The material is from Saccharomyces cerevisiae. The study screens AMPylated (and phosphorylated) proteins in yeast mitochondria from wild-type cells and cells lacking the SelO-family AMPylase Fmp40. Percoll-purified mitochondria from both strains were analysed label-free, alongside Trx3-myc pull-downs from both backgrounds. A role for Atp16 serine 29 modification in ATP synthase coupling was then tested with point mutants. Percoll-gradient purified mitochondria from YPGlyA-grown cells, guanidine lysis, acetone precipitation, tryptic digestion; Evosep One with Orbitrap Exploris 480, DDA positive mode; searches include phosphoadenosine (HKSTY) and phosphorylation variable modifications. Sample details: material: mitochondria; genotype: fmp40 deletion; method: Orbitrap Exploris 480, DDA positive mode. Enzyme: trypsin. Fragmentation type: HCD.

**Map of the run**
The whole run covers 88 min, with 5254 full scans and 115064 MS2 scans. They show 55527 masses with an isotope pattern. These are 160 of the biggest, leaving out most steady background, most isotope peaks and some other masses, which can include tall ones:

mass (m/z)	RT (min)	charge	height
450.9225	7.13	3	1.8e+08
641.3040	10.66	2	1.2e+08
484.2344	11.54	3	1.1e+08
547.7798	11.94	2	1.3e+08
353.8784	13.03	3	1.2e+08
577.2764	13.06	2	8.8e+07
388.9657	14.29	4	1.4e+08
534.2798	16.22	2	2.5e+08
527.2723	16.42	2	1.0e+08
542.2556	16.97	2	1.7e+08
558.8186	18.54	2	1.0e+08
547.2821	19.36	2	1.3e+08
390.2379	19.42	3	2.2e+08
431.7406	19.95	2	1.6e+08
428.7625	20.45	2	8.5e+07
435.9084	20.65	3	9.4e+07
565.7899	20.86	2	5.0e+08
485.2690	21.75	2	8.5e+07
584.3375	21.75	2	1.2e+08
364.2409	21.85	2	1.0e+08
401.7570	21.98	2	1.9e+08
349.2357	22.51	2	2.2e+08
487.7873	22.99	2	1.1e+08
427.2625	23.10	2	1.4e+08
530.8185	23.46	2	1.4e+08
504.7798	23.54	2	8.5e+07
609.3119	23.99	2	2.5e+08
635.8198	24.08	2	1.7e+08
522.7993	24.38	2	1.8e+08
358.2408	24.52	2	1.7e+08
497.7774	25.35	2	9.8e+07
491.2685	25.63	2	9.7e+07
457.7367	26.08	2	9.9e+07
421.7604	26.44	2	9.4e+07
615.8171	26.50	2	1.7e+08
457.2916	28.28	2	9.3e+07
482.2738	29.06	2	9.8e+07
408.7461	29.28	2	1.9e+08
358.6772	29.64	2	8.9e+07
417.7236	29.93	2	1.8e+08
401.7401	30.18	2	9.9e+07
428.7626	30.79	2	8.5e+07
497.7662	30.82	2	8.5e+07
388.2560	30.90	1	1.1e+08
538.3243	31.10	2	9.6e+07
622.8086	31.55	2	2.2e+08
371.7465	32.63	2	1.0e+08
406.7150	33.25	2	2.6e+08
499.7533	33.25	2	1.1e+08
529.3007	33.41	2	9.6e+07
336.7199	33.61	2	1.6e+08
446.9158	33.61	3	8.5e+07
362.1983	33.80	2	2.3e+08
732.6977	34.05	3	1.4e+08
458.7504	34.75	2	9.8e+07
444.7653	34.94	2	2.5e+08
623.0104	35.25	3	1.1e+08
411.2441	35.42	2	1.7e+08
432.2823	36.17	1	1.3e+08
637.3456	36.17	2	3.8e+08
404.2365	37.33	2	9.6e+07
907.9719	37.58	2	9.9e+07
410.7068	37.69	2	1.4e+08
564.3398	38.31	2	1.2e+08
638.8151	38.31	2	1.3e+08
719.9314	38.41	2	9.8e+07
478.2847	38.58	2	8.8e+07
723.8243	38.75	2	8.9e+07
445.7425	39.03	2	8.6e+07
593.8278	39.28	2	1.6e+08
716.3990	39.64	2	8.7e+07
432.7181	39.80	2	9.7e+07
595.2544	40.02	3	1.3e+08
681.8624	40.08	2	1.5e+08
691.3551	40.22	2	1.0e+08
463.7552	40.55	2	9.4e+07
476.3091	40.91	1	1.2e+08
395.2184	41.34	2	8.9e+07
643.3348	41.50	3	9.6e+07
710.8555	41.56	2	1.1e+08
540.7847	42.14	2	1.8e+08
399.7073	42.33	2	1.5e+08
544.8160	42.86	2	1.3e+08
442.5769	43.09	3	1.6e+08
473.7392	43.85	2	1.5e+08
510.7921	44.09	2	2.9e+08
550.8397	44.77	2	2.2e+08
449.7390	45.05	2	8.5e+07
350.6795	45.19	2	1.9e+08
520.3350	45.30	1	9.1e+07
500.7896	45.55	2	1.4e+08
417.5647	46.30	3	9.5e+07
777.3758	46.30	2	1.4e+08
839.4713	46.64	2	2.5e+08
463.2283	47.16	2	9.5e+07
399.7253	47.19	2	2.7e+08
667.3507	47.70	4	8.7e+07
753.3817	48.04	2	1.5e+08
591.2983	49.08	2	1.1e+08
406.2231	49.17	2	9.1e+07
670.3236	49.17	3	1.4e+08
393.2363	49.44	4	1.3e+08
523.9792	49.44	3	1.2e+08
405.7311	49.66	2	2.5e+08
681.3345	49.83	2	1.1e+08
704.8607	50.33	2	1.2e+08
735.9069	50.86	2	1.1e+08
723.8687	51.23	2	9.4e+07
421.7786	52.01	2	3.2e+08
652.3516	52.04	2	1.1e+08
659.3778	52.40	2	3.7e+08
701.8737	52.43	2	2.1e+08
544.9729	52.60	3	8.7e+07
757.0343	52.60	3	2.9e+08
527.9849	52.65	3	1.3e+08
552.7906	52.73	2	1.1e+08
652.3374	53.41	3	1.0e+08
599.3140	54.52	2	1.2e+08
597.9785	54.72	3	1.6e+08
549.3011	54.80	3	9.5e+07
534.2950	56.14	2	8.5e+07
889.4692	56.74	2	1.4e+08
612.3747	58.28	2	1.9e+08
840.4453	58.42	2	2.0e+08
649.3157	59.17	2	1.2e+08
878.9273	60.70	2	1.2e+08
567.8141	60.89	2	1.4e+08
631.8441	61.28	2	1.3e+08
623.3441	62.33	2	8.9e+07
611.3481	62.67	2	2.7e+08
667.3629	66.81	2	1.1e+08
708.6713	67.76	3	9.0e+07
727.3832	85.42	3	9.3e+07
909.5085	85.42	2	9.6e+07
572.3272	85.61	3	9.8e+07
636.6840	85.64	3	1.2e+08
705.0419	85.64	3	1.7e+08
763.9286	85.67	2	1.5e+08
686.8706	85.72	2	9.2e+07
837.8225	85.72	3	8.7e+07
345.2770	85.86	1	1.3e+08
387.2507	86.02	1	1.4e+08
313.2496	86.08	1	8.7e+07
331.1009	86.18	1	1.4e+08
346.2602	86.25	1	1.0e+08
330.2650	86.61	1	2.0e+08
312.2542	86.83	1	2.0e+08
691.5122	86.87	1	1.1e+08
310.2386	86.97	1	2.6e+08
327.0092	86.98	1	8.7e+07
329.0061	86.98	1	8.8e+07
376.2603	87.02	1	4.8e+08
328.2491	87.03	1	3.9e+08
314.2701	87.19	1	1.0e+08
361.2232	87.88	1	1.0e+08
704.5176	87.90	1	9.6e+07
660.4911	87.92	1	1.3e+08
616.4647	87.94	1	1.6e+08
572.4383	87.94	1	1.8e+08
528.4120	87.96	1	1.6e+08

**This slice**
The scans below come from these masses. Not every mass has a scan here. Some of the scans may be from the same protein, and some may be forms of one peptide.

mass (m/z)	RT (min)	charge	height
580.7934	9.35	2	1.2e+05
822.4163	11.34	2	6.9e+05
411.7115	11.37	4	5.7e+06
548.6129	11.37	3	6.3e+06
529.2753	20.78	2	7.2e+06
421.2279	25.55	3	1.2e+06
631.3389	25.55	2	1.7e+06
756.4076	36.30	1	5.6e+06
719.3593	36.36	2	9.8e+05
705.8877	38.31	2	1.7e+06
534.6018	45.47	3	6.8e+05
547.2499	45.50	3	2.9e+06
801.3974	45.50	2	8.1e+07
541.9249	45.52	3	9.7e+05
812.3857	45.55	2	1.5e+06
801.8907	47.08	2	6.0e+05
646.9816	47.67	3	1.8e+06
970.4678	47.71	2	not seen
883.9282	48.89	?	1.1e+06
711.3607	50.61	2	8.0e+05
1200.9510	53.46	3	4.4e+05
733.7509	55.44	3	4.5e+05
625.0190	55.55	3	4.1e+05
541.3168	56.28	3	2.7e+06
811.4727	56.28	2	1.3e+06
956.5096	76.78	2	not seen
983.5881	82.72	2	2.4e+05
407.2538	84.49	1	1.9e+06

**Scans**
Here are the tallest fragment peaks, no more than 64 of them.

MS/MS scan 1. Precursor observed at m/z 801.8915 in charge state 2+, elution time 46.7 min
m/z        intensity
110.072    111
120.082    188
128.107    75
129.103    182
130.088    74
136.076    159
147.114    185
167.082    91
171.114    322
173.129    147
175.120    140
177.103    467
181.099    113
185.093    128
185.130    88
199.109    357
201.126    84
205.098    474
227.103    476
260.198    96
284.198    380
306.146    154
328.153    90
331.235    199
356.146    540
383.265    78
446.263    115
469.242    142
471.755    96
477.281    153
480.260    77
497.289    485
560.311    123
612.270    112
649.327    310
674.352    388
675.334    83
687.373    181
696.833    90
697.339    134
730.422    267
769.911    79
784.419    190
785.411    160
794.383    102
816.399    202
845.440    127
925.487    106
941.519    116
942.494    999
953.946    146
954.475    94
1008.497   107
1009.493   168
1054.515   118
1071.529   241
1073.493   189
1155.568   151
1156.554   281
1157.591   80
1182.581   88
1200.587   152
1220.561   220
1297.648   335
Identified fragments: y1 = 147.11; y2 = 260.20; y3 = 331.24; y4 = 446.26; y5 = 560.31; y7 = 730.42; y8 = 845.44; y9 = 942.49; y9++ = 471.76; y10 = 1071.53; y11 = 1200.59; y12 = 1297.65; y12++ = 649.33; b2 = 205.10; b3 = 306.15; y1-H2O = 129.10; y1-NH3 = 130.09; y10-NH3 = 1054.52; y11-H2O = 1182.58; a2 = 177.10; internal TPE = 328.15; internal PEE = 356.15; internal PDGLNN(+0.98) = 612.27; immonium F = 120.08
Sequence: GFTPEEPDGLNN(+0.98)ALK (98%)
Source protein: Malate dehydrogenase, mitochondrial (MDH1, P17505)

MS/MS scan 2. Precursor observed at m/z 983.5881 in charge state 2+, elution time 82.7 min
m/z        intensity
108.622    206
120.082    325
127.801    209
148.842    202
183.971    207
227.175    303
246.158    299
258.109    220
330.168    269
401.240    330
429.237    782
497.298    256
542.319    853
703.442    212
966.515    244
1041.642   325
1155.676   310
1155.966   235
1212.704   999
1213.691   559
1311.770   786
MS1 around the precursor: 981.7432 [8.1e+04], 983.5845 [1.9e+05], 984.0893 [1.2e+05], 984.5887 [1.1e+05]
Identified fragments: y7 = 703.44; y11 = 1041.64; y13 = 1155.68; y14 = 1212.70; y15 = 1311.77; b3 = 330.17; b4 = 429.24; b5 = 542.32; y4-NH3 = 401.24; internal LI = 227.18
Sequence: LTDVLIVGGGPAGLTLAASIK (90%)
Source protein: Ubiquinone biosynthesis monooxygenase COQ6, mitochondrial (COQ6, P53318)

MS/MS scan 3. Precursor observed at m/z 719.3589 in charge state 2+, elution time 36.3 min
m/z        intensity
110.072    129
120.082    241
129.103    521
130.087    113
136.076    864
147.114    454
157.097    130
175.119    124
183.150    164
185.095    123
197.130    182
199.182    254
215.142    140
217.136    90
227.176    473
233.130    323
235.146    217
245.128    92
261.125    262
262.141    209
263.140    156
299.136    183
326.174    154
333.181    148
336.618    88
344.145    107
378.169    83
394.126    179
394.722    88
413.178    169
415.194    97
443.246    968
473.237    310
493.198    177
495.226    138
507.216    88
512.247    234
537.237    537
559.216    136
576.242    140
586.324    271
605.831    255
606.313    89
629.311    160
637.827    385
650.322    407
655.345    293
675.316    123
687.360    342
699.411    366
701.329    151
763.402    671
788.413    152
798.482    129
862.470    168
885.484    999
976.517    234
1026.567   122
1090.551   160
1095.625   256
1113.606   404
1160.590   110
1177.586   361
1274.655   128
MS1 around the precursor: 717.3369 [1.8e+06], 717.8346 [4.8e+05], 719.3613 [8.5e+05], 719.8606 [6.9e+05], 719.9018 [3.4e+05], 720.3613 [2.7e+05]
Identified fragments: y1 = 147.11; y2 = 262.14; y3 = 333.18; y5 = 537.24; y6 = 650.32; y7 = 763.40; y8 = 862.47; y9 = 976.52; y10 = 1090.55; y11 = 1177.59; y12 = 1274.66; y12++ = 637.83; b2 = 261.13; b5 = 576.24; b6 = 675.32; y1-H2O = 129.10; y1-NH3 = 130.09; y5-CH4SO = 473.24; y6-CH4SO = 586.32; y7-CH4SO = 699.41; y10-CH4SO = 1026.57; y12-CH4SO++ = 605.83; y12-NH3++ = 629.31; b5-NH3 = 559.22; a2 = 233.13; parent-CH4SO++ = 687.36; internal PSN = 299.14; internal PSNN = 413.18; internal SNNV = 415.19; internal PSNNV = 512.25; immonium Y = 136.08
Sequence: YPSNNVLLGM(+15.99)ADK (99%)
Source protein: Ubiquinone biosynthesis monooxygenase COQ6, mitochondrial (COQ6, P53318)

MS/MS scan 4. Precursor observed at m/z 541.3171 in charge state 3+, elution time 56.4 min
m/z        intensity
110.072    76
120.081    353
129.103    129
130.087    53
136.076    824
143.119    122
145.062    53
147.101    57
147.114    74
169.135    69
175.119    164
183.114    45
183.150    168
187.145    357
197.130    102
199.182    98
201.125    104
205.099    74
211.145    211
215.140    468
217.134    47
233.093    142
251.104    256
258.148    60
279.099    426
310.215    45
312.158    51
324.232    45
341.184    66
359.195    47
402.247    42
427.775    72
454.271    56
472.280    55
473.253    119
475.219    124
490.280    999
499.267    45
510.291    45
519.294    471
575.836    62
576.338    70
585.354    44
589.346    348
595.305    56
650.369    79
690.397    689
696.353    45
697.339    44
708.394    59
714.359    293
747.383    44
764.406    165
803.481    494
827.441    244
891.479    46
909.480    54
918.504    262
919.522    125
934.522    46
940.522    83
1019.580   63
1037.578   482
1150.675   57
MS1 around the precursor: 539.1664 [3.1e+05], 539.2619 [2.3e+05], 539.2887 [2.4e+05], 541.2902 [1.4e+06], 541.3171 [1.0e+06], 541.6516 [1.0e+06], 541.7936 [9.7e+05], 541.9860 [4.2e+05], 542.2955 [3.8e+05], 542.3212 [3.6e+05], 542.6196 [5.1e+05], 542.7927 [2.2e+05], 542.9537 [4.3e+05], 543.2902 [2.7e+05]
Identified fragments: y1 = 147.11; y4 = 499.27; y6 = 714.36; y7 = 827.44; y8 = 940.52; y9 = 1037.58; y9++ = 519.29; y10 = 1150.68; y10++ = 575.84; b2 = 145.06; b3 = 258.15; b4 = 359.20; b5 = 472.28; y1-H2O = 129.10; y1-NH3 = 130.09; y6-H2O = 696.35; y6-NH3 = 697.34; y9-H2O = 1019.58; y9-H2O++ = 510.29; b4-H2O = 341.18; b5-H2O = 454.27; internal IIP = 324.23; immonium H = 110.07; y10++ iso1 = 576.34
Sequence: SGITIIPLISQTNHK (99%)
Source protein: Malate dehydrogenase, mitochondrial (MDH1, P17505)

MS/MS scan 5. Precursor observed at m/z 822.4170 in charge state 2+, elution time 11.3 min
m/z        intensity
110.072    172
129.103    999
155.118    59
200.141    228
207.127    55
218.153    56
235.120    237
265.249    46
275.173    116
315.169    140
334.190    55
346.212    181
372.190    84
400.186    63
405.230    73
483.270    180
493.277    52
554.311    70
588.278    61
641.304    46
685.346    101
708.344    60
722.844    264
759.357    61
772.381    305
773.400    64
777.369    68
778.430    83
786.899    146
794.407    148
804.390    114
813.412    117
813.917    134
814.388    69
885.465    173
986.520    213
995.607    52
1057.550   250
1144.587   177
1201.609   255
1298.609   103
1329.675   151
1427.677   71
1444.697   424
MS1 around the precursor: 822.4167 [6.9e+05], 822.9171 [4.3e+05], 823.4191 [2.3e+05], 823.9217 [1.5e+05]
Identified fragments: y2 = 218.15; y3 = 275.17; y4 = 346.21; y5 = 483.27; y6 = 554.31; y7 = 685.35; y8 = 772.38; y9 = 885.47; y10 = 986.52; y11 = 1057.55; y12 = 1144.59; y13 = 1201.61; y15 = 1329.68; y16 = 1444.70; y16++ = 722.84; y17++ = 786.90; b2 = 200.14; b3 = 315.17; b4 = 372.19; b9 = 759.36; b14 = 1298.61; y1-H2O = 129.10; y16-NH3 = 1427.68; b14-NH3++ = 641.30; parent-H2O++ = 813.41; parent-NH3++ = 813.92; immonium H = 110.07
Sequence: AKN(+0.98)GAGSATLSMAHAGAK (99%)
Source protein: Malate dehydrogenase, mitochondrial (MDH1, P17505)

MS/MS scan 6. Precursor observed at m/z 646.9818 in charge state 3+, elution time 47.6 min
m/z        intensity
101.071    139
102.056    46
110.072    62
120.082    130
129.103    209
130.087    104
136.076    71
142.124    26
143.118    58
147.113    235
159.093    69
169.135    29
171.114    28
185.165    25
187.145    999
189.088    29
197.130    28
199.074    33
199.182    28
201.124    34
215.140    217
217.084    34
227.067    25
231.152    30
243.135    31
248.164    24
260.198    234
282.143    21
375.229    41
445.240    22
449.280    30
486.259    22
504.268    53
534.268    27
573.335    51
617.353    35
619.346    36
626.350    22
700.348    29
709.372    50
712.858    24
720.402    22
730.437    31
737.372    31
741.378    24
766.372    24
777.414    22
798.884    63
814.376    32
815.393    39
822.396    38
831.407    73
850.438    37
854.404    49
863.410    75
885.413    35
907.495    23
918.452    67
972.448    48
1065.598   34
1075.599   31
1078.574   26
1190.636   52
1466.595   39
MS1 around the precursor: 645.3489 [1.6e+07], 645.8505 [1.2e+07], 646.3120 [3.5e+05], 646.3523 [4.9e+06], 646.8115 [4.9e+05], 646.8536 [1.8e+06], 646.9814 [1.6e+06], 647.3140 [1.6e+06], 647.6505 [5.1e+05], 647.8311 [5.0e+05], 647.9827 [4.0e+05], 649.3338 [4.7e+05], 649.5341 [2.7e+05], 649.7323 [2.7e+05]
Identified fragments: y1 = 147.11; y2 = 260.20; y3 = 375.23; y4 = 504.27; y5 = 617.35; y6 = 730.44; b2 = 215.14; y1-H2O = 129.10; y1-NH3 = 130.09; y4-H2O = 486.26; b2-H2O = 197.13; a2 = 187.15; internal DT-CO = 189.09; internal DT-H2O = 199.07; internal DT = 217.08; internal LE = 243.14; immonium E = 102.06
Sequence: TLEDGSM(+15.99)DTDKLIEDIK (90%)
Source protein: Ubiquinone biosynthesis monooxygenase COQ6, mitochondrial (COQ6, P53318)

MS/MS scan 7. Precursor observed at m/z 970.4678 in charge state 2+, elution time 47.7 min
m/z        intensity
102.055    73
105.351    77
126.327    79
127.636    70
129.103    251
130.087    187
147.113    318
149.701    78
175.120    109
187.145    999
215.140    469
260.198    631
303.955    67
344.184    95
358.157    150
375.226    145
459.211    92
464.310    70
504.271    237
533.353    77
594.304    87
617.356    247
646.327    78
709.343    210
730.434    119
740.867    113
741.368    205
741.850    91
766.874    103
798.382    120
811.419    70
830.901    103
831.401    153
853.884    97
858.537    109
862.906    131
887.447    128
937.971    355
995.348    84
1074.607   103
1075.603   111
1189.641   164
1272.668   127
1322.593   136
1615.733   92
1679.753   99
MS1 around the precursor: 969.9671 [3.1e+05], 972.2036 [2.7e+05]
Identified fragments: y1 = 147.11; y2 = 260.20; y3 = 375.23; y4 = 504.27; y5 = 617.36; y6 = 730.43; y7 = 858.54; y9 = 1074.61; y10 = 1189.64; y13++ = 740.87; y14++ = 798.38; y15++ = 862.91; b2 = 215.14; b3 = 344.18; b4 = 459.21; b12 = 1322.59; b15 = 1679.75; y1-H2O = 129.10; y1-NH3 = 130.09; y11-CH4SO = 1272.67; y15-CH4SO++ = 830.90; b13-H2O++ = 709.34; b15-CH4SO = 1615.73; a2 = 187.15; parent-CH4SO++ = 937.97; immonium E = 102.06; y13++ iso1 = 741.37; y15-CH4SO++ iso1 = 831.40; y9 iso1 = 1075.60
Sequence: TLEDGSM(+15.99)DTDKLIEDIK picked at isotope +1 (99%)
Source protein: Ubiquinone biosynthesis monooxygenase COQ6, mitochondrial (COQ6, P53318)

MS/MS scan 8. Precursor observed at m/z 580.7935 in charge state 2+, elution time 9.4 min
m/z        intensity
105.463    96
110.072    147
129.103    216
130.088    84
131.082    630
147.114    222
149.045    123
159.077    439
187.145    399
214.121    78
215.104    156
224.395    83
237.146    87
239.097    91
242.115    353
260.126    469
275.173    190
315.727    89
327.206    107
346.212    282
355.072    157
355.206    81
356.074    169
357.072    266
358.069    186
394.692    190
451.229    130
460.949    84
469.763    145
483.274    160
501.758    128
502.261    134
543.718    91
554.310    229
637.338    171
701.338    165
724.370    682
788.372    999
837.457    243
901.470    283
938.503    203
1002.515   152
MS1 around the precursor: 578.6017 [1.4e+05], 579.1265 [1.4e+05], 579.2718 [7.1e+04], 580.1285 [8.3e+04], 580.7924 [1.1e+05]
Relative to scan 5, the neutral mass is about 483.25 Da lighter. The peaks in common include that scan's y3, y4, y5 and y6.
Identified fragments: y1 = 147.11; y3 = 275.17; y4 = 346.21; y5 = 483.27; y6 = 554.31; y7 = 701.34; y8 = 788.37; y8++ = 394.69; y9 = 901.47; y9++ = 451.23; y10 = 1002.52; y10++ = 501.76; b2 = 159.08; b3 = 260.13; y1-H2O = 129.10; y1-NH3 = 130.09; y10-CH4SO++ = 469.76; b3-H2O = 242.12; b4-H2O = 355.21; a2 = 131.08; immonium H = 110.07; y10++ iso1 = 502.26
Sequence: SATLSM(+15.99)AHAGAK (99%)
Source protein: Malate dehydrogenase, mitochondrial (MDH1, P17505)

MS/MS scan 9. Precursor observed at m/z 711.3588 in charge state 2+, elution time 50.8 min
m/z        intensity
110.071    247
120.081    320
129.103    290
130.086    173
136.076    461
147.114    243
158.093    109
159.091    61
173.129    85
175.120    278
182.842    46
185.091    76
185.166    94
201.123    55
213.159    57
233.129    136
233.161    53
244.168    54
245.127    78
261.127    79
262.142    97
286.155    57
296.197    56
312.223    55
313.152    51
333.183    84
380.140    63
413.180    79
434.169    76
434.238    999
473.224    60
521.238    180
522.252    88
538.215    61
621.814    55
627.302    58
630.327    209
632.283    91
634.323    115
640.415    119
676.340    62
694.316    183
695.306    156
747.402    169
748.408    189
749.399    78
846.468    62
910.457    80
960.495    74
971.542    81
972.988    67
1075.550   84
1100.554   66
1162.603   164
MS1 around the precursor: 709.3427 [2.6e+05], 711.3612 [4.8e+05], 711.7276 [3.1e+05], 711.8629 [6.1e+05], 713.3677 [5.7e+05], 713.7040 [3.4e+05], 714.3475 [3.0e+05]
Relative to scan 3, the neutral mass is about 16.00 Da lighter. Shared peaks include that scan's b2, y1, y2 and y3. Shifted by that mass: scan 3's y5 to 521.24, y6 to 634.32, y7 to 747.40, y8 to 846.47.
Identified fragments: y1 = 147.11; y2 = 262.14; y3 = 333.18; y5 = 521.24; y6 = 634.32; y7 = 747.40; y8 = 846.47; b2 = 261.13; y1-H2O = 129.10; y1-NH3 = 130.09; a2 = 233.13; internal PSNN = 413.18; immonium Y = 136.08
Sequence: YPSNNVLLGMADK (99%)
Source protein: Ubiquinone biosynthesis monooxygenase COQ6, mitochondrial (COQ6, P53318)

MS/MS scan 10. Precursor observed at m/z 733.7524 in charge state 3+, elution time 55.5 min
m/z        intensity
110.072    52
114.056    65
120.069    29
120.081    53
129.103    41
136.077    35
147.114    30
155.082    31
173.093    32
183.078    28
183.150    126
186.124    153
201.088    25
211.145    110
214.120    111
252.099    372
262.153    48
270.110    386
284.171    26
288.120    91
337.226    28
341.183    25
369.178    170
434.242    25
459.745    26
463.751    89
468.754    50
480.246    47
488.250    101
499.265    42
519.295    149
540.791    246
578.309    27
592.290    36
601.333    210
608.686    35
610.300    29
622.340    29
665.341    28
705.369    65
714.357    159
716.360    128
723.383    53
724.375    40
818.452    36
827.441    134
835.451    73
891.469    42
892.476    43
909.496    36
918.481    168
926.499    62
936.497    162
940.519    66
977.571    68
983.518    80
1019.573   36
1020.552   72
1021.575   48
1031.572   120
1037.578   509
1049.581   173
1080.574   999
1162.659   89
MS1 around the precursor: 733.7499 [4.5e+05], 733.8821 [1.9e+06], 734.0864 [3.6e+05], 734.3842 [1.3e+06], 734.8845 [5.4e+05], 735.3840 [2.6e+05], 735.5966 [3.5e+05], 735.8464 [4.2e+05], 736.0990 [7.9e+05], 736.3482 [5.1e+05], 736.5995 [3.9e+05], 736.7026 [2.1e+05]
Relative to scan 4, this peptide measures about 577.31 Da heavier. Recurring here: scan 4's y1, y4, y6, y7, y8, y9 and y9++. Moved by the same mass: scan 4's b3 to 835.45 (b9 here), b4 to 936.50 (b10 here), b5 to 1049.58 (b11 here).
Identified fragments: y1 = 147.11; y2 = 284.17; y4 = 499.27; y6 = 714.36; y7 = 827.44; y8 = 940.52; y9 = 1037.58; y9++ = 519.30; b2 = 214.12; b6 = 578.31; b7 = 665.34; b9 = 835.45; b10 = 936.50; b10++ = 468.75; b11 = 1049.58; b12 = 1162.66; y1-H2O = 129.10; y5-NH3 = 610.30; y9-H2O = 1019.57; y9-NH3 = 1020.55; b10-H2O = 918.48; b10-H2O++ = 459.75; b11-H2O = 1031.57; a2 = 186.12; immonium H = 110.07
Sequence: NVIGGHSGITIIPLISQTNHK (99%)
Source protein: Malate dehydrogenase, mitochondrial (MDH1, P17505)

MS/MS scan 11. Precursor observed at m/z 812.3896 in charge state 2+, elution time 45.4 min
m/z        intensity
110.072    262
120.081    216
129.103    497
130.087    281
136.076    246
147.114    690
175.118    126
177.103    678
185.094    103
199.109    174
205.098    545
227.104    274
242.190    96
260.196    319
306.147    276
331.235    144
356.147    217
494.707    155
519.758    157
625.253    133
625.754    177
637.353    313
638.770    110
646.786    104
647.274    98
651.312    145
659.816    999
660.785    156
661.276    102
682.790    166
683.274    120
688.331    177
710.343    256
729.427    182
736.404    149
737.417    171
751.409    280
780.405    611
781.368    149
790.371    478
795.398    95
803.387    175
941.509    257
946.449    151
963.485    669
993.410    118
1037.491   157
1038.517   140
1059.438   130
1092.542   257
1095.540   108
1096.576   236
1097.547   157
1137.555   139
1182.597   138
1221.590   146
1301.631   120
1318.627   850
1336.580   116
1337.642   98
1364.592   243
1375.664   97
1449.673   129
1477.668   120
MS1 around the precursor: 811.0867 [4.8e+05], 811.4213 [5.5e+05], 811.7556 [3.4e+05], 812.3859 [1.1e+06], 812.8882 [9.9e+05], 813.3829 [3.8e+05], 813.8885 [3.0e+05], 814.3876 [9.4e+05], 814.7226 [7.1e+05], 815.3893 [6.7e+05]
Relative to scan 1, the neutral mass is about 21.00 Da heavier. The peaks in common include that scan's b2, b3, y1, y2 and y3. Moved by the same mass, divided by the ion's charge: scan 1's y9 to 963.49, y10 to 1092.54, y11 to 1221.59, y12 to 1318.63, y12++ to 659.82.
Identified fragments: y1 = 147.11; y2 = 260.20; y3 = 331.24; y7 = 729.43; y9 = 963.49; y10 = 1092.54; y11 = 1221.59; y12 = 1318.63; y12++ = 659.82; y13++ = 710.34; b2 = 205.10; b3 = 306.15; b6 = 661.28; b13 = 1364.59; b14 = 1477.67; y1-H2O = 129.10; y1-NH3 = 130.09; y9-NH3 = 946.45; y12-NH3++ = 651.31; a2 = 177.10; a13 = 1336.58; a14 = 1449.67; parent-H2O++ = 803.39; internal TP = 199.11; internal PE = 227.10; internal PEE = 356.15; immonium F = 120.08
Sequence: GFTPEEPDGLNNALK and a sodium ion in place of a proton (+21.982 Da), position not fixed by the fragments (90%)
Source protein: Malate dehydrogenase, mitochondrial (MDH1, P17505)

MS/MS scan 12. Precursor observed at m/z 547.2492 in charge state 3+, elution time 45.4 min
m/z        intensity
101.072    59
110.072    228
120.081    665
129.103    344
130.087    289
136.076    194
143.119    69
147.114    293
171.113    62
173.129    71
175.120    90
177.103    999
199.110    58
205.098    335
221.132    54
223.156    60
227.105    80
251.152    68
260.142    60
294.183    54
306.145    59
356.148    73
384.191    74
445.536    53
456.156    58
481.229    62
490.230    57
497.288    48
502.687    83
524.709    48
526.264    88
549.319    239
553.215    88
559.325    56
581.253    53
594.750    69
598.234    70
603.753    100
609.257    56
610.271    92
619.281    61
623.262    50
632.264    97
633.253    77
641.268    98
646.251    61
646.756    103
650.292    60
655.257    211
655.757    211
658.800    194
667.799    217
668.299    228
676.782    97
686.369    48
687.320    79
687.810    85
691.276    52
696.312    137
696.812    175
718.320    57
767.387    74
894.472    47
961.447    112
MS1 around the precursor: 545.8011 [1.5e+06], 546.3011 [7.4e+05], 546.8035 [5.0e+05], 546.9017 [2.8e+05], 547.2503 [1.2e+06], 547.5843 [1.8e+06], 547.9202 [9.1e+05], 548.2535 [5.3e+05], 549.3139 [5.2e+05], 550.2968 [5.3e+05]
Identified fragments: -
Sequence: not identified

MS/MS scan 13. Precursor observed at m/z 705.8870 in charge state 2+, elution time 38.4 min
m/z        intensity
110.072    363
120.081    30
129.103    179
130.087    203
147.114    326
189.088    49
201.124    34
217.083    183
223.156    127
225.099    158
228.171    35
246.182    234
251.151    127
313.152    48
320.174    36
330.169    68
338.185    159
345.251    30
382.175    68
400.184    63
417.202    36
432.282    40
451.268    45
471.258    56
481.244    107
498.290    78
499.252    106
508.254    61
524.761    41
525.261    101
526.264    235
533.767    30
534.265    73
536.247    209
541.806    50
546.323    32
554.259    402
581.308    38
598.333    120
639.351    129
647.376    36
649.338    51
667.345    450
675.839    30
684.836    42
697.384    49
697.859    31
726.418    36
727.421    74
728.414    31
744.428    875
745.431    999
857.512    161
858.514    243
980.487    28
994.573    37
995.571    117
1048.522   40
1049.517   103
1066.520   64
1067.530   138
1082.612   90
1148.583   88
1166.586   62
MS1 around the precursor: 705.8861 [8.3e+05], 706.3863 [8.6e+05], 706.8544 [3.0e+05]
Identified fragments: y1 = 147.11; y2 = 246.18; y3 = 345.25; y4 = 432.28; y5 = 546.32; y6 = 647.38; y7 = 744.43; y8 = 857.51; y9 = 994.57; b2 = 217.08; b3 = 330.17; b4 = 417.20; b5 = 554.26; b6 = 667.35; b10 = 1066.52; b10++ = 533.77; y1-H2O = 129.10; y1-NH3 = 130.09; y2-H2O = 228.17; y7-H2O = 726.42; b5-H2O = 536.25; b6-H2O = 649.34; b9-H2O++ = 481.24; b10-H2O++ = 524.76; a2 = 189.09; a5 = 526.26; a6 = 639.35; internal LS = 201.12; internal HI-CO = 223.16; internal SH = 225.10; internal HI = 251.15; internal PTN = 313.15; internal LSH-H2O = 320.17; internal LSH = 338.19; internal PTNS = 400.18; internal LSHI = 451.27; internal PTNSV = 499.25; immonium H = 110.07
Sequence: TDLSHIPTNSVVK (99%)
Source protein: Malate dehydrogenase, mitochondrial (MDH1, P17505)

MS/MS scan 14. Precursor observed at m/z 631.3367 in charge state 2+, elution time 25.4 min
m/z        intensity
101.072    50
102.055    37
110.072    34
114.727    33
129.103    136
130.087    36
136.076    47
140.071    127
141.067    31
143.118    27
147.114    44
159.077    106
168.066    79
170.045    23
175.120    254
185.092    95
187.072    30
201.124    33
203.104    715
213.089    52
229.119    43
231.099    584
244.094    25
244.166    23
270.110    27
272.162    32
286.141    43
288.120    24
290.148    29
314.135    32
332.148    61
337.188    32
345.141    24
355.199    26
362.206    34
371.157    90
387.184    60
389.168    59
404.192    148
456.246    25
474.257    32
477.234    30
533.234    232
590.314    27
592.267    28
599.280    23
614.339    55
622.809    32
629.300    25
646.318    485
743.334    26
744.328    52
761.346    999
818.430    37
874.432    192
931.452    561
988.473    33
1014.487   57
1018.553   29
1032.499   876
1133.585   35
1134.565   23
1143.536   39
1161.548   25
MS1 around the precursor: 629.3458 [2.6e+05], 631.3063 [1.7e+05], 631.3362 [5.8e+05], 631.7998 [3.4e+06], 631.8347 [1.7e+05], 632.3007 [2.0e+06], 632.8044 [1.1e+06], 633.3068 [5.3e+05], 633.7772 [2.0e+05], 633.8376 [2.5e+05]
Identified fragments: y1 = 147.11; y3 = 362.21; y4 = 477.23; y5 = 590.31; y7 = 818.43; y9 = 1018.55; y10 = 1133.59; y1-H2O = 129.10; y1-NH3 = 130.09; b3-NH3 = 314.14
Sequence: KDSIDIIDNTK (90%)
Source protein: Ubiquinone biosynthesis monooxygenase COQ6, mitochondrial (COQ6, P53318)

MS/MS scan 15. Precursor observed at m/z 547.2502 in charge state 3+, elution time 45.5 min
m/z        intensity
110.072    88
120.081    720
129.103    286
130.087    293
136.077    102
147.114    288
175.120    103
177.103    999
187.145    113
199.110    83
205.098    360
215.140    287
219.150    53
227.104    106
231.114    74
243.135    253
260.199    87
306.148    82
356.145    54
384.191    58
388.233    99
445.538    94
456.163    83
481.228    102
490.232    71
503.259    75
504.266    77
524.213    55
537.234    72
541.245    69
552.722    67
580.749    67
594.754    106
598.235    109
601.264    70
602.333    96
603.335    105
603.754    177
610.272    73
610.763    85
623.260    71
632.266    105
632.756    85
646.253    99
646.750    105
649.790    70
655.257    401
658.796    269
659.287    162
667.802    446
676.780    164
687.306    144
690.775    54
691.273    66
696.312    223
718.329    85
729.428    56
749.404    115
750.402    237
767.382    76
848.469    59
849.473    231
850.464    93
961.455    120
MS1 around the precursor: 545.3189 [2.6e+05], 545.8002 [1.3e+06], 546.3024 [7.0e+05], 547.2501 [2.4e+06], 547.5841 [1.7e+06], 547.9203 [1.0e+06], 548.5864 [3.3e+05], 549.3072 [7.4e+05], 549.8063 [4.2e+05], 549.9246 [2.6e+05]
Identified fragments: y1 = 147.11; y2 = 260.20; y7 = 729.43; y9++ = 490.23; y12++ = 667.80; y12+++ = 445.54; y13++ = 718.33; b2 = 205.10; b3 = 306.15; y1-H2O = 129.10; y1-NH3 = 130.09; y9-H2O = 961.46; y9-H2O++ = 481.23; y11-H2O++ = 610.27; y11-NH3++ = 610.76; y12-H2O++ = 658.80; y12-NH3++ = 659.29; a2 = 177.10; parent-H2O+++ = 541.25; internal TP = 199.11; internal PE = 227.10; internal PEE = 356.15; immonium F = 120.08
Sequence: GFTPEEPDGLNNALK + a calcium ion in place of two protons (+37.947 Da) (site open) (40%)
Source protein: Malate dehydrogenase, mitochondrial (MDH1, P17505), if the peptide is right

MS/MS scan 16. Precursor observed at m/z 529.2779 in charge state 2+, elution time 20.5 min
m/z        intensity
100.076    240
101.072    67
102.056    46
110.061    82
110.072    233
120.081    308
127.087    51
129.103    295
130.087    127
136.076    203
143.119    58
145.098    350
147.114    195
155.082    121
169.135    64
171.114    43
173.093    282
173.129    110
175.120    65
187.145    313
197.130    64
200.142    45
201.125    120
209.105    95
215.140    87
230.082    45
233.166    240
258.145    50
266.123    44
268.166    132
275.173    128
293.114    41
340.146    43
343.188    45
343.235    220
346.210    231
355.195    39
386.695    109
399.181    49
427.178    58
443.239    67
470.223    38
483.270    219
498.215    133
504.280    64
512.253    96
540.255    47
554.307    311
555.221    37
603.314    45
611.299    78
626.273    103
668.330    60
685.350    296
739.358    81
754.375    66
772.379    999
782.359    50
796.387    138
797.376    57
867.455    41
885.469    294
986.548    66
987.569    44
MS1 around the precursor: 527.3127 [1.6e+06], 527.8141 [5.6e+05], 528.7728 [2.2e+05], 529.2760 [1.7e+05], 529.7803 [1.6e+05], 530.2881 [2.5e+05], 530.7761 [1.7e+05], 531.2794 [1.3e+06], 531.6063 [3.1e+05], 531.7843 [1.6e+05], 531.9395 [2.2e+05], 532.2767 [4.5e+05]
Against scan 8, this peptide measures about 103.03 Da lighter. The peaks in common include scan 8's y1, y3, y4, y5 and y6. Shifted by that mass: scan 8's y8 to 685.35 (y7 here).
Identified fragments: y1 = 147.11; y3 = 275.17; y4 = 346.21; y5 = 483.27; y6 = 554.31; y7 = 685.35; y8 = 772.38; y8++ = 386.70; y9 = 885.47; y9++ = 443.24; b2 = 173.09; y1-H2O = 129.10; y1-NH3 = 130.09; y2-H2O = 200.14; y2-NH3 = 201.13; y3-NH3 = 258.15; y8-H2O = 754.38; y9-H2O = 867.46; b2-H2O = 155.08; b3-H2O = 268.17; a2 = 145.10; internal TL-CO = 187.15; internal TL-H2O = 197.13; internal AH = 209.11; internal TL = 215.14; internal MAH = 340.15; internal SMAH = 427.18; immonium H = 110.07
Sequence: ATLSMAHAGAK (99%)
Source protein: Malate dehydrogenase, mitochondrial (MDH1, P17505)

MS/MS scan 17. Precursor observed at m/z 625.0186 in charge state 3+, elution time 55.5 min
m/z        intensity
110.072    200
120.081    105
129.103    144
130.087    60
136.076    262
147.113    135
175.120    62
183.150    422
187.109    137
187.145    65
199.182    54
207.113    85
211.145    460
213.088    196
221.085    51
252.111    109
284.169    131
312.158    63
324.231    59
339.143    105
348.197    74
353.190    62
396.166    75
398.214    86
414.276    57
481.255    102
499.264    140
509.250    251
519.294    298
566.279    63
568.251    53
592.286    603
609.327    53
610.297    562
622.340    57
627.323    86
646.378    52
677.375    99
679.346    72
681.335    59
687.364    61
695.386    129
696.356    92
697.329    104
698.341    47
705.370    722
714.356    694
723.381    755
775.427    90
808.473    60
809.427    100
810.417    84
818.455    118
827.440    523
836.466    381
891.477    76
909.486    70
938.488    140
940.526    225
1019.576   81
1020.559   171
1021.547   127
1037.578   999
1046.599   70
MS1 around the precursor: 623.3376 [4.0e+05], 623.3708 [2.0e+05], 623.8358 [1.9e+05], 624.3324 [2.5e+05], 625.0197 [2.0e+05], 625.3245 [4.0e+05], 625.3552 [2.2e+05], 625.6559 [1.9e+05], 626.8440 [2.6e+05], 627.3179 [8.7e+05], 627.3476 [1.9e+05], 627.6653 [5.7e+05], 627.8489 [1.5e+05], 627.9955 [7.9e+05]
Relative to scan 4, this peptide measures about 251.10 Da heavier. Recurring here: scan 4's y1, y4, y6, y7, y8, y9 and y9++. Moved by the same mass: scan 4's b2 to 396.17 (b5 here), b3 to 509.25 (b6 here), b4 to 610.30 (b7 here), b5 to 723.38 (b8 here).
Identified fragments: y1 = 147.11; y3 = 398.21; y4 = 499.26; y5 = 627.32; y6 = 714.36; y7 = 827.44; y8 = 940.53; y9 = 1037.58; y9++ = 519.29; b3 = 252.11; b4 = 339.14; b5 = 396.17; b6 = 509.25; b7 = 610.30; b8 = 723.38; b9 = 836.47; b11 = 1046.60; y1-H2O = 129.10; y1-NH3 = 130.09; y4-H2O = 481.26; y6-NH3 = 697.33; y7-H2O = 809.43; y7-NH3 = 810.42; y9-H2O = 1019.58; y9-NH3 = 1020.56; b7-H2O = 592.29; b8-H2O = 705.37; b8-H2O++ = 353.19; b9-H2O = 818.46; a8 = 695.39; a9 = 808.47; internal IP-CO = 183.15; internal IP = 211.15; internal IIP = 324.23; immonium H = 110.07
Sequence: GGHSGITIIPLISQTNHK (99%)
Source protein: Malate dehydrogenase, mitochondrial (MDH1, P17505)

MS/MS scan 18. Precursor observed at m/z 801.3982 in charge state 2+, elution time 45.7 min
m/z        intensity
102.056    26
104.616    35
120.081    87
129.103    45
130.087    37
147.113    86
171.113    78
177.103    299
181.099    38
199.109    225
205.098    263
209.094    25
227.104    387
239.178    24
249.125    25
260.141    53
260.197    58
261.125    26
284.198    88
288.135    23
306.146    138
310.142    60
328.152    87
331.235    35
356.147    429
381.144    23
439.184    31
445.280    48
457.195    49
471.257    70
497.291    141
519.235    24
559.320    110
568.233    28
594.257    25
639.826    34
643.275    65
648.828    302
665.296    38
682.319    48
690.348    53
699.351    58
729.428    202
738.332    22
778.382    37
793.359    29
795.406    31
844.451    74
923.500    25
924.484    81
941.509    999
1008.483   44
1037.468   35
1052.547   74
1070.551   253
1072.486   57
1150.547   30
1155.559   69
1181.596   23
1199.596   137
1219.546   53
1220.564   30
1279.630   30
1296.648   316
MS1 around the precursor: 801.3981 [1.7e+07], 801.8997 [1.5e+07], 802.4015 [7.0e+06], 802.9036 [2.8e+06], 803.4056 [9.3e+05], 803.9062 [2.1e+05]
Compared with scan 1, the neutral mass is about 0.99 Da lighter. The peaks in common include that scan's b2, b3, y1, y2 and y3. Shifted by that mass: scan 1's y4 to 445.28, y5 to 559.32, y7 to 729.43, y8 to 844.45, y9 to 941.51.
Identified fragments: y1 = 147.11; y2 = 260.20; y3 = 331.24; y4 = 445.28; y5 = 559.32; y7 = 729.43; y8 = 844.45; y9 = 941.51; y9++ = 471.26; y10 = 1070.55; y11 = 1199.60; y12 = 1296.65; y12++ = 648.83; y13++ = 699.35; b2 = 205.10; b3 = 306.15; y1-H2O = 129.10; y1-NH3 = 130.09; y9-H2O = 923.50; y9-NH3 = 924.48; y10-H2O = 1052.55; y12-NH3 = 1279.63; y12-H2O++ = 639.83; y13-H2O++ = 690.35; b3-H2O = 288.14; b6-H2O = 643.28; a2 = 177.10; internal GL = 171.11; internal TP-H2O = 181.10; internal TP = 199.11; internal PE-H2O = 209.09; internal PE = 227.10; internal FT = 249.13; internal TPE-H2O = 310.14; internal TPE = 328.15; internal PEE = 356.15; internal TPEE = 457.20; immonium E = 102.06; immonium F = 120.08
Sequence: GFTPEEPDGLNNALK (99%)
Source protein: Malate dehydrogenase, mitochondrial (MDH1, P17505)

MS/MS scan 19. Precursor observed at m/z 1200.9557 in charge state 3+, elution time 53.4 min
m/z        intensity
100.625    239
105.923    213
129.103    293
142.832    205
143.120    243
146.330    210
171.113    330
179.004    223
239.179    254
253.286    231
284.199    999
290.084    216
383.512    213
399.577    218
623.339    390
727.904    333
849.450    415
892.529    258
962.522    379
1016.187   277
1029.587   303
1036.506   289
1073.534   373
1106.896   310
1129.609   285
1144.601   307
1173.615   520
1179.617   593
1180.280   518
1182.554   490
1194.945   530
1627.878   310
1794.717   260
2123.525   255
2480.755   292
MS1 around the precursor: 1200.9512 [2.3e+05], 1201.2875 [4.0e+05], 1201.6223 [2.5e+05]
Identified fragments: y5 = 623.34; y8 = 892.53; y9 = 1029.59; y20++ = 1073.53; b2 = 171.11; b3 = 284.20; b12 = 1173.62; b15++ = 727.90; b20++ = 962.52; y1-H2O = 129.10; y19-NH3++ = 1036.51; a2 = 143.12; parent-NH3+++ = 1194.95
Sequence: VALVGDAAHTTHPLAGQGLNM(+15.99)GQTDVHGLVYALEK picked at isotope +1 (60%)
Source protein: Ubiquinone biosynthesis monooxygenase COQ6, mitochondrial (COQ6, P53318), if the peptide is right

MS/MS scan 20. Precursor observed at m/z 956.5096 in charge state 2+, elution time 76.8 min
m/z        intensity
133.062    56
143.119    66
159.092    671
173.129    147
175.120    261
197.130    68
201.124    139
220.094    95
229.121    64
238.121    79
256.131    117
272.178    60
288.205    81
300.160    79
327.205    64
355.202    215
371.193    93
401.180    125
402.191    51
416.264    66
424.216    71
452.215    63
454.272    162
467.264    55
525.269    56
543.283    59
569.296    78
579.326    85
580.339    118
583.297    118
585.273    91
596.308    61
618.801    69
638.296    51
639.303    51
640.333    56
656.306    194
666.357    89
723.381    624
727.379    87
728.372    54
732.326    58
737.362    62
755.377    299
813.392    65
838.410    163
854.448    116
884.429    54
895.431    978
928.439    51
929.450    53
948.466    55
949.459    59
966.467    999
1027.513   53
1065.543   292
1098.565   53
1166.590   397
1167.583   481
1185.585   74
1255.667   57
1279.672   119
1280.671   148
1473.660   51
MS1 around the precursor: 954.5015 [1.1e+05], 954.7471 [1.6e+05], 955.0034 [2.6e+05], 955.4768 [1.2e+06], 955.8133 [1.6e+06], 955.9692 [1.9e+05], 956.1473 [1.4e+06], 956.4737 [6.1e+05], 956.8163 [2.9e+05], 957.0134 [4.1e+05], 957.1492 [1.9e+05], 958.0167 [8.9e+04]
Identified fragments: y1 = 133.06; y2 = 220.09; b2 = 229.12; b3 = 300.16; b4 = 371.19; b6 = 543.28; b5-H2O = 424.22; b6-H2O = 525.27; b7-H2O = 596.31; a2 = 201.12
Sequence: DLAAATAESAPNAAILVISN (50%)
Source protein: Malate dehydrogenase, mitochondrial (MDH1, P17505), if the peptide is right

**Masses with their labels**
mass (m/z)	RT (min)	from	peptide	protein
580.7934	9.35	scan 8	SATLSM(+15.99)AHAGAK	MDH1
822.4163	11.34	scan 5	AKN(+0.98)GAGSATLSMAHAGAK	MDH1
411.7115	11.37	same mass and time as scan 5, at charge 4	AKN(+0.98)GAGSATLSMAHAGAK	MDH1
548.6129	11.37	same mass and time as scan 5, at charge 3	AKN(+0.98)GAGSATLSMAHAGAK	MDH1
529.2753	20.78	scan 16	ATLSMAHAGAK	MDH1
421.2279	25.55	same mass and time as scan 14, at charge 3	KDSIDIIDNTK	COQ6
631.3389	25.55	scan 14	KDSIDIIDNTK	COQ6
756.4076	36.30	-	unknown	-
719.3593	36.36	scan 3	YPSNNVLLGM(+15.99)ADK	COQ6
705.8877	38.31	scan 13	TDLSHIPTNSVVK	MDH1
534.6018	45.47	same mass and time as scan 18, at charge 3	GFTPEEPDGLNNALK	MDH1
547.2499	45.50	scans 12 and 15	GFTPEEPDGLNNALK, carrying a calcium ion in place of two protons (+37.947 Da) at an undetermined site (only a guess)	MDH1, if the peptide is right
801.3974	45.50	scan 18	GFTPEEPDGLNNALK	MDH1
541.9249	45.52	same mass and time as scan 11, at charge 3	GFTPEEPDGLNNALK plus a sodium ion in place of a proton (+21.982 Da), site not determined	MDH1
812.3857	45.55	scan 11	GFTPEEPDGLNNALK and a sodium ion in place of a proton (+21.982 Da), position not fixed by the fragments	MDH1
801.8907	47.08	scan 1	GFTPEEPDGLNN(+0.98)ALK	MDH1
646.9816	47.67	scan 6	TLEDGSM(+15.99)DTDKLIEDIK	COQ6
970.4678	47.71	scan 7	TLEDGSM(+15.99)DTDKLIEDIK picked at isotope +1	COQ6
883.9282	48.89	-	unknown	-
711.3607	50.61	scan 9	YPSNNVLLGMADK	COQ6
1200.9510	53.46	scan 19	VALVGDAAHTTHPLAGQGLNM(+15.99)GQTDVHGLVYALEK picked at isotope +1 (uncertain)	COQ6, if the peptide is right
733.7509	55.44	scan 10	NVIGGHSGITIIPLISQTNHK	MDH1
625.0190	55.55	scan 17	GGHSGITIIPLISQTNHK	MDH1
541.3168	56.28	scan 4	SGITIIPLISQTNHK	MDH1
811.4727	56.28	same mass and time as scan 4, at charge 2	SGITIIPLISQTNHK	MDH1
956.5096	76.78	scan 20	DLAAATAESAPNAAILVISN (only a guess)	MDH1, if the peptide is right
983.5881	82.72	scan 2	LTDVLIVGGGPAGLTLAASIK	COQ6
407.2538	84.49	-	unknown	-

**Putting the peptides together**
- Scans 1, 4, 5, 8, 10, 11, 13, 16, 17 and 18: 8 peptides of Malate dehydrogenase, mitochondrial (MDH1, P17505). These scans cover residues 59-86, 190-210 and 234-251 of its 334 residues. Scans 15 and 20 may belong here too.
- Scans 2, 3, 6, 7, 9 and 14: 4 peptides of Ubiquinone biosynthesis monooxygenase COQ6, mitochondrial (COQ6, P53318). These scans cover residues 27-47, 156-166, 303-319 and 425-437 of its 479 residues. Scan 19 may belong here too.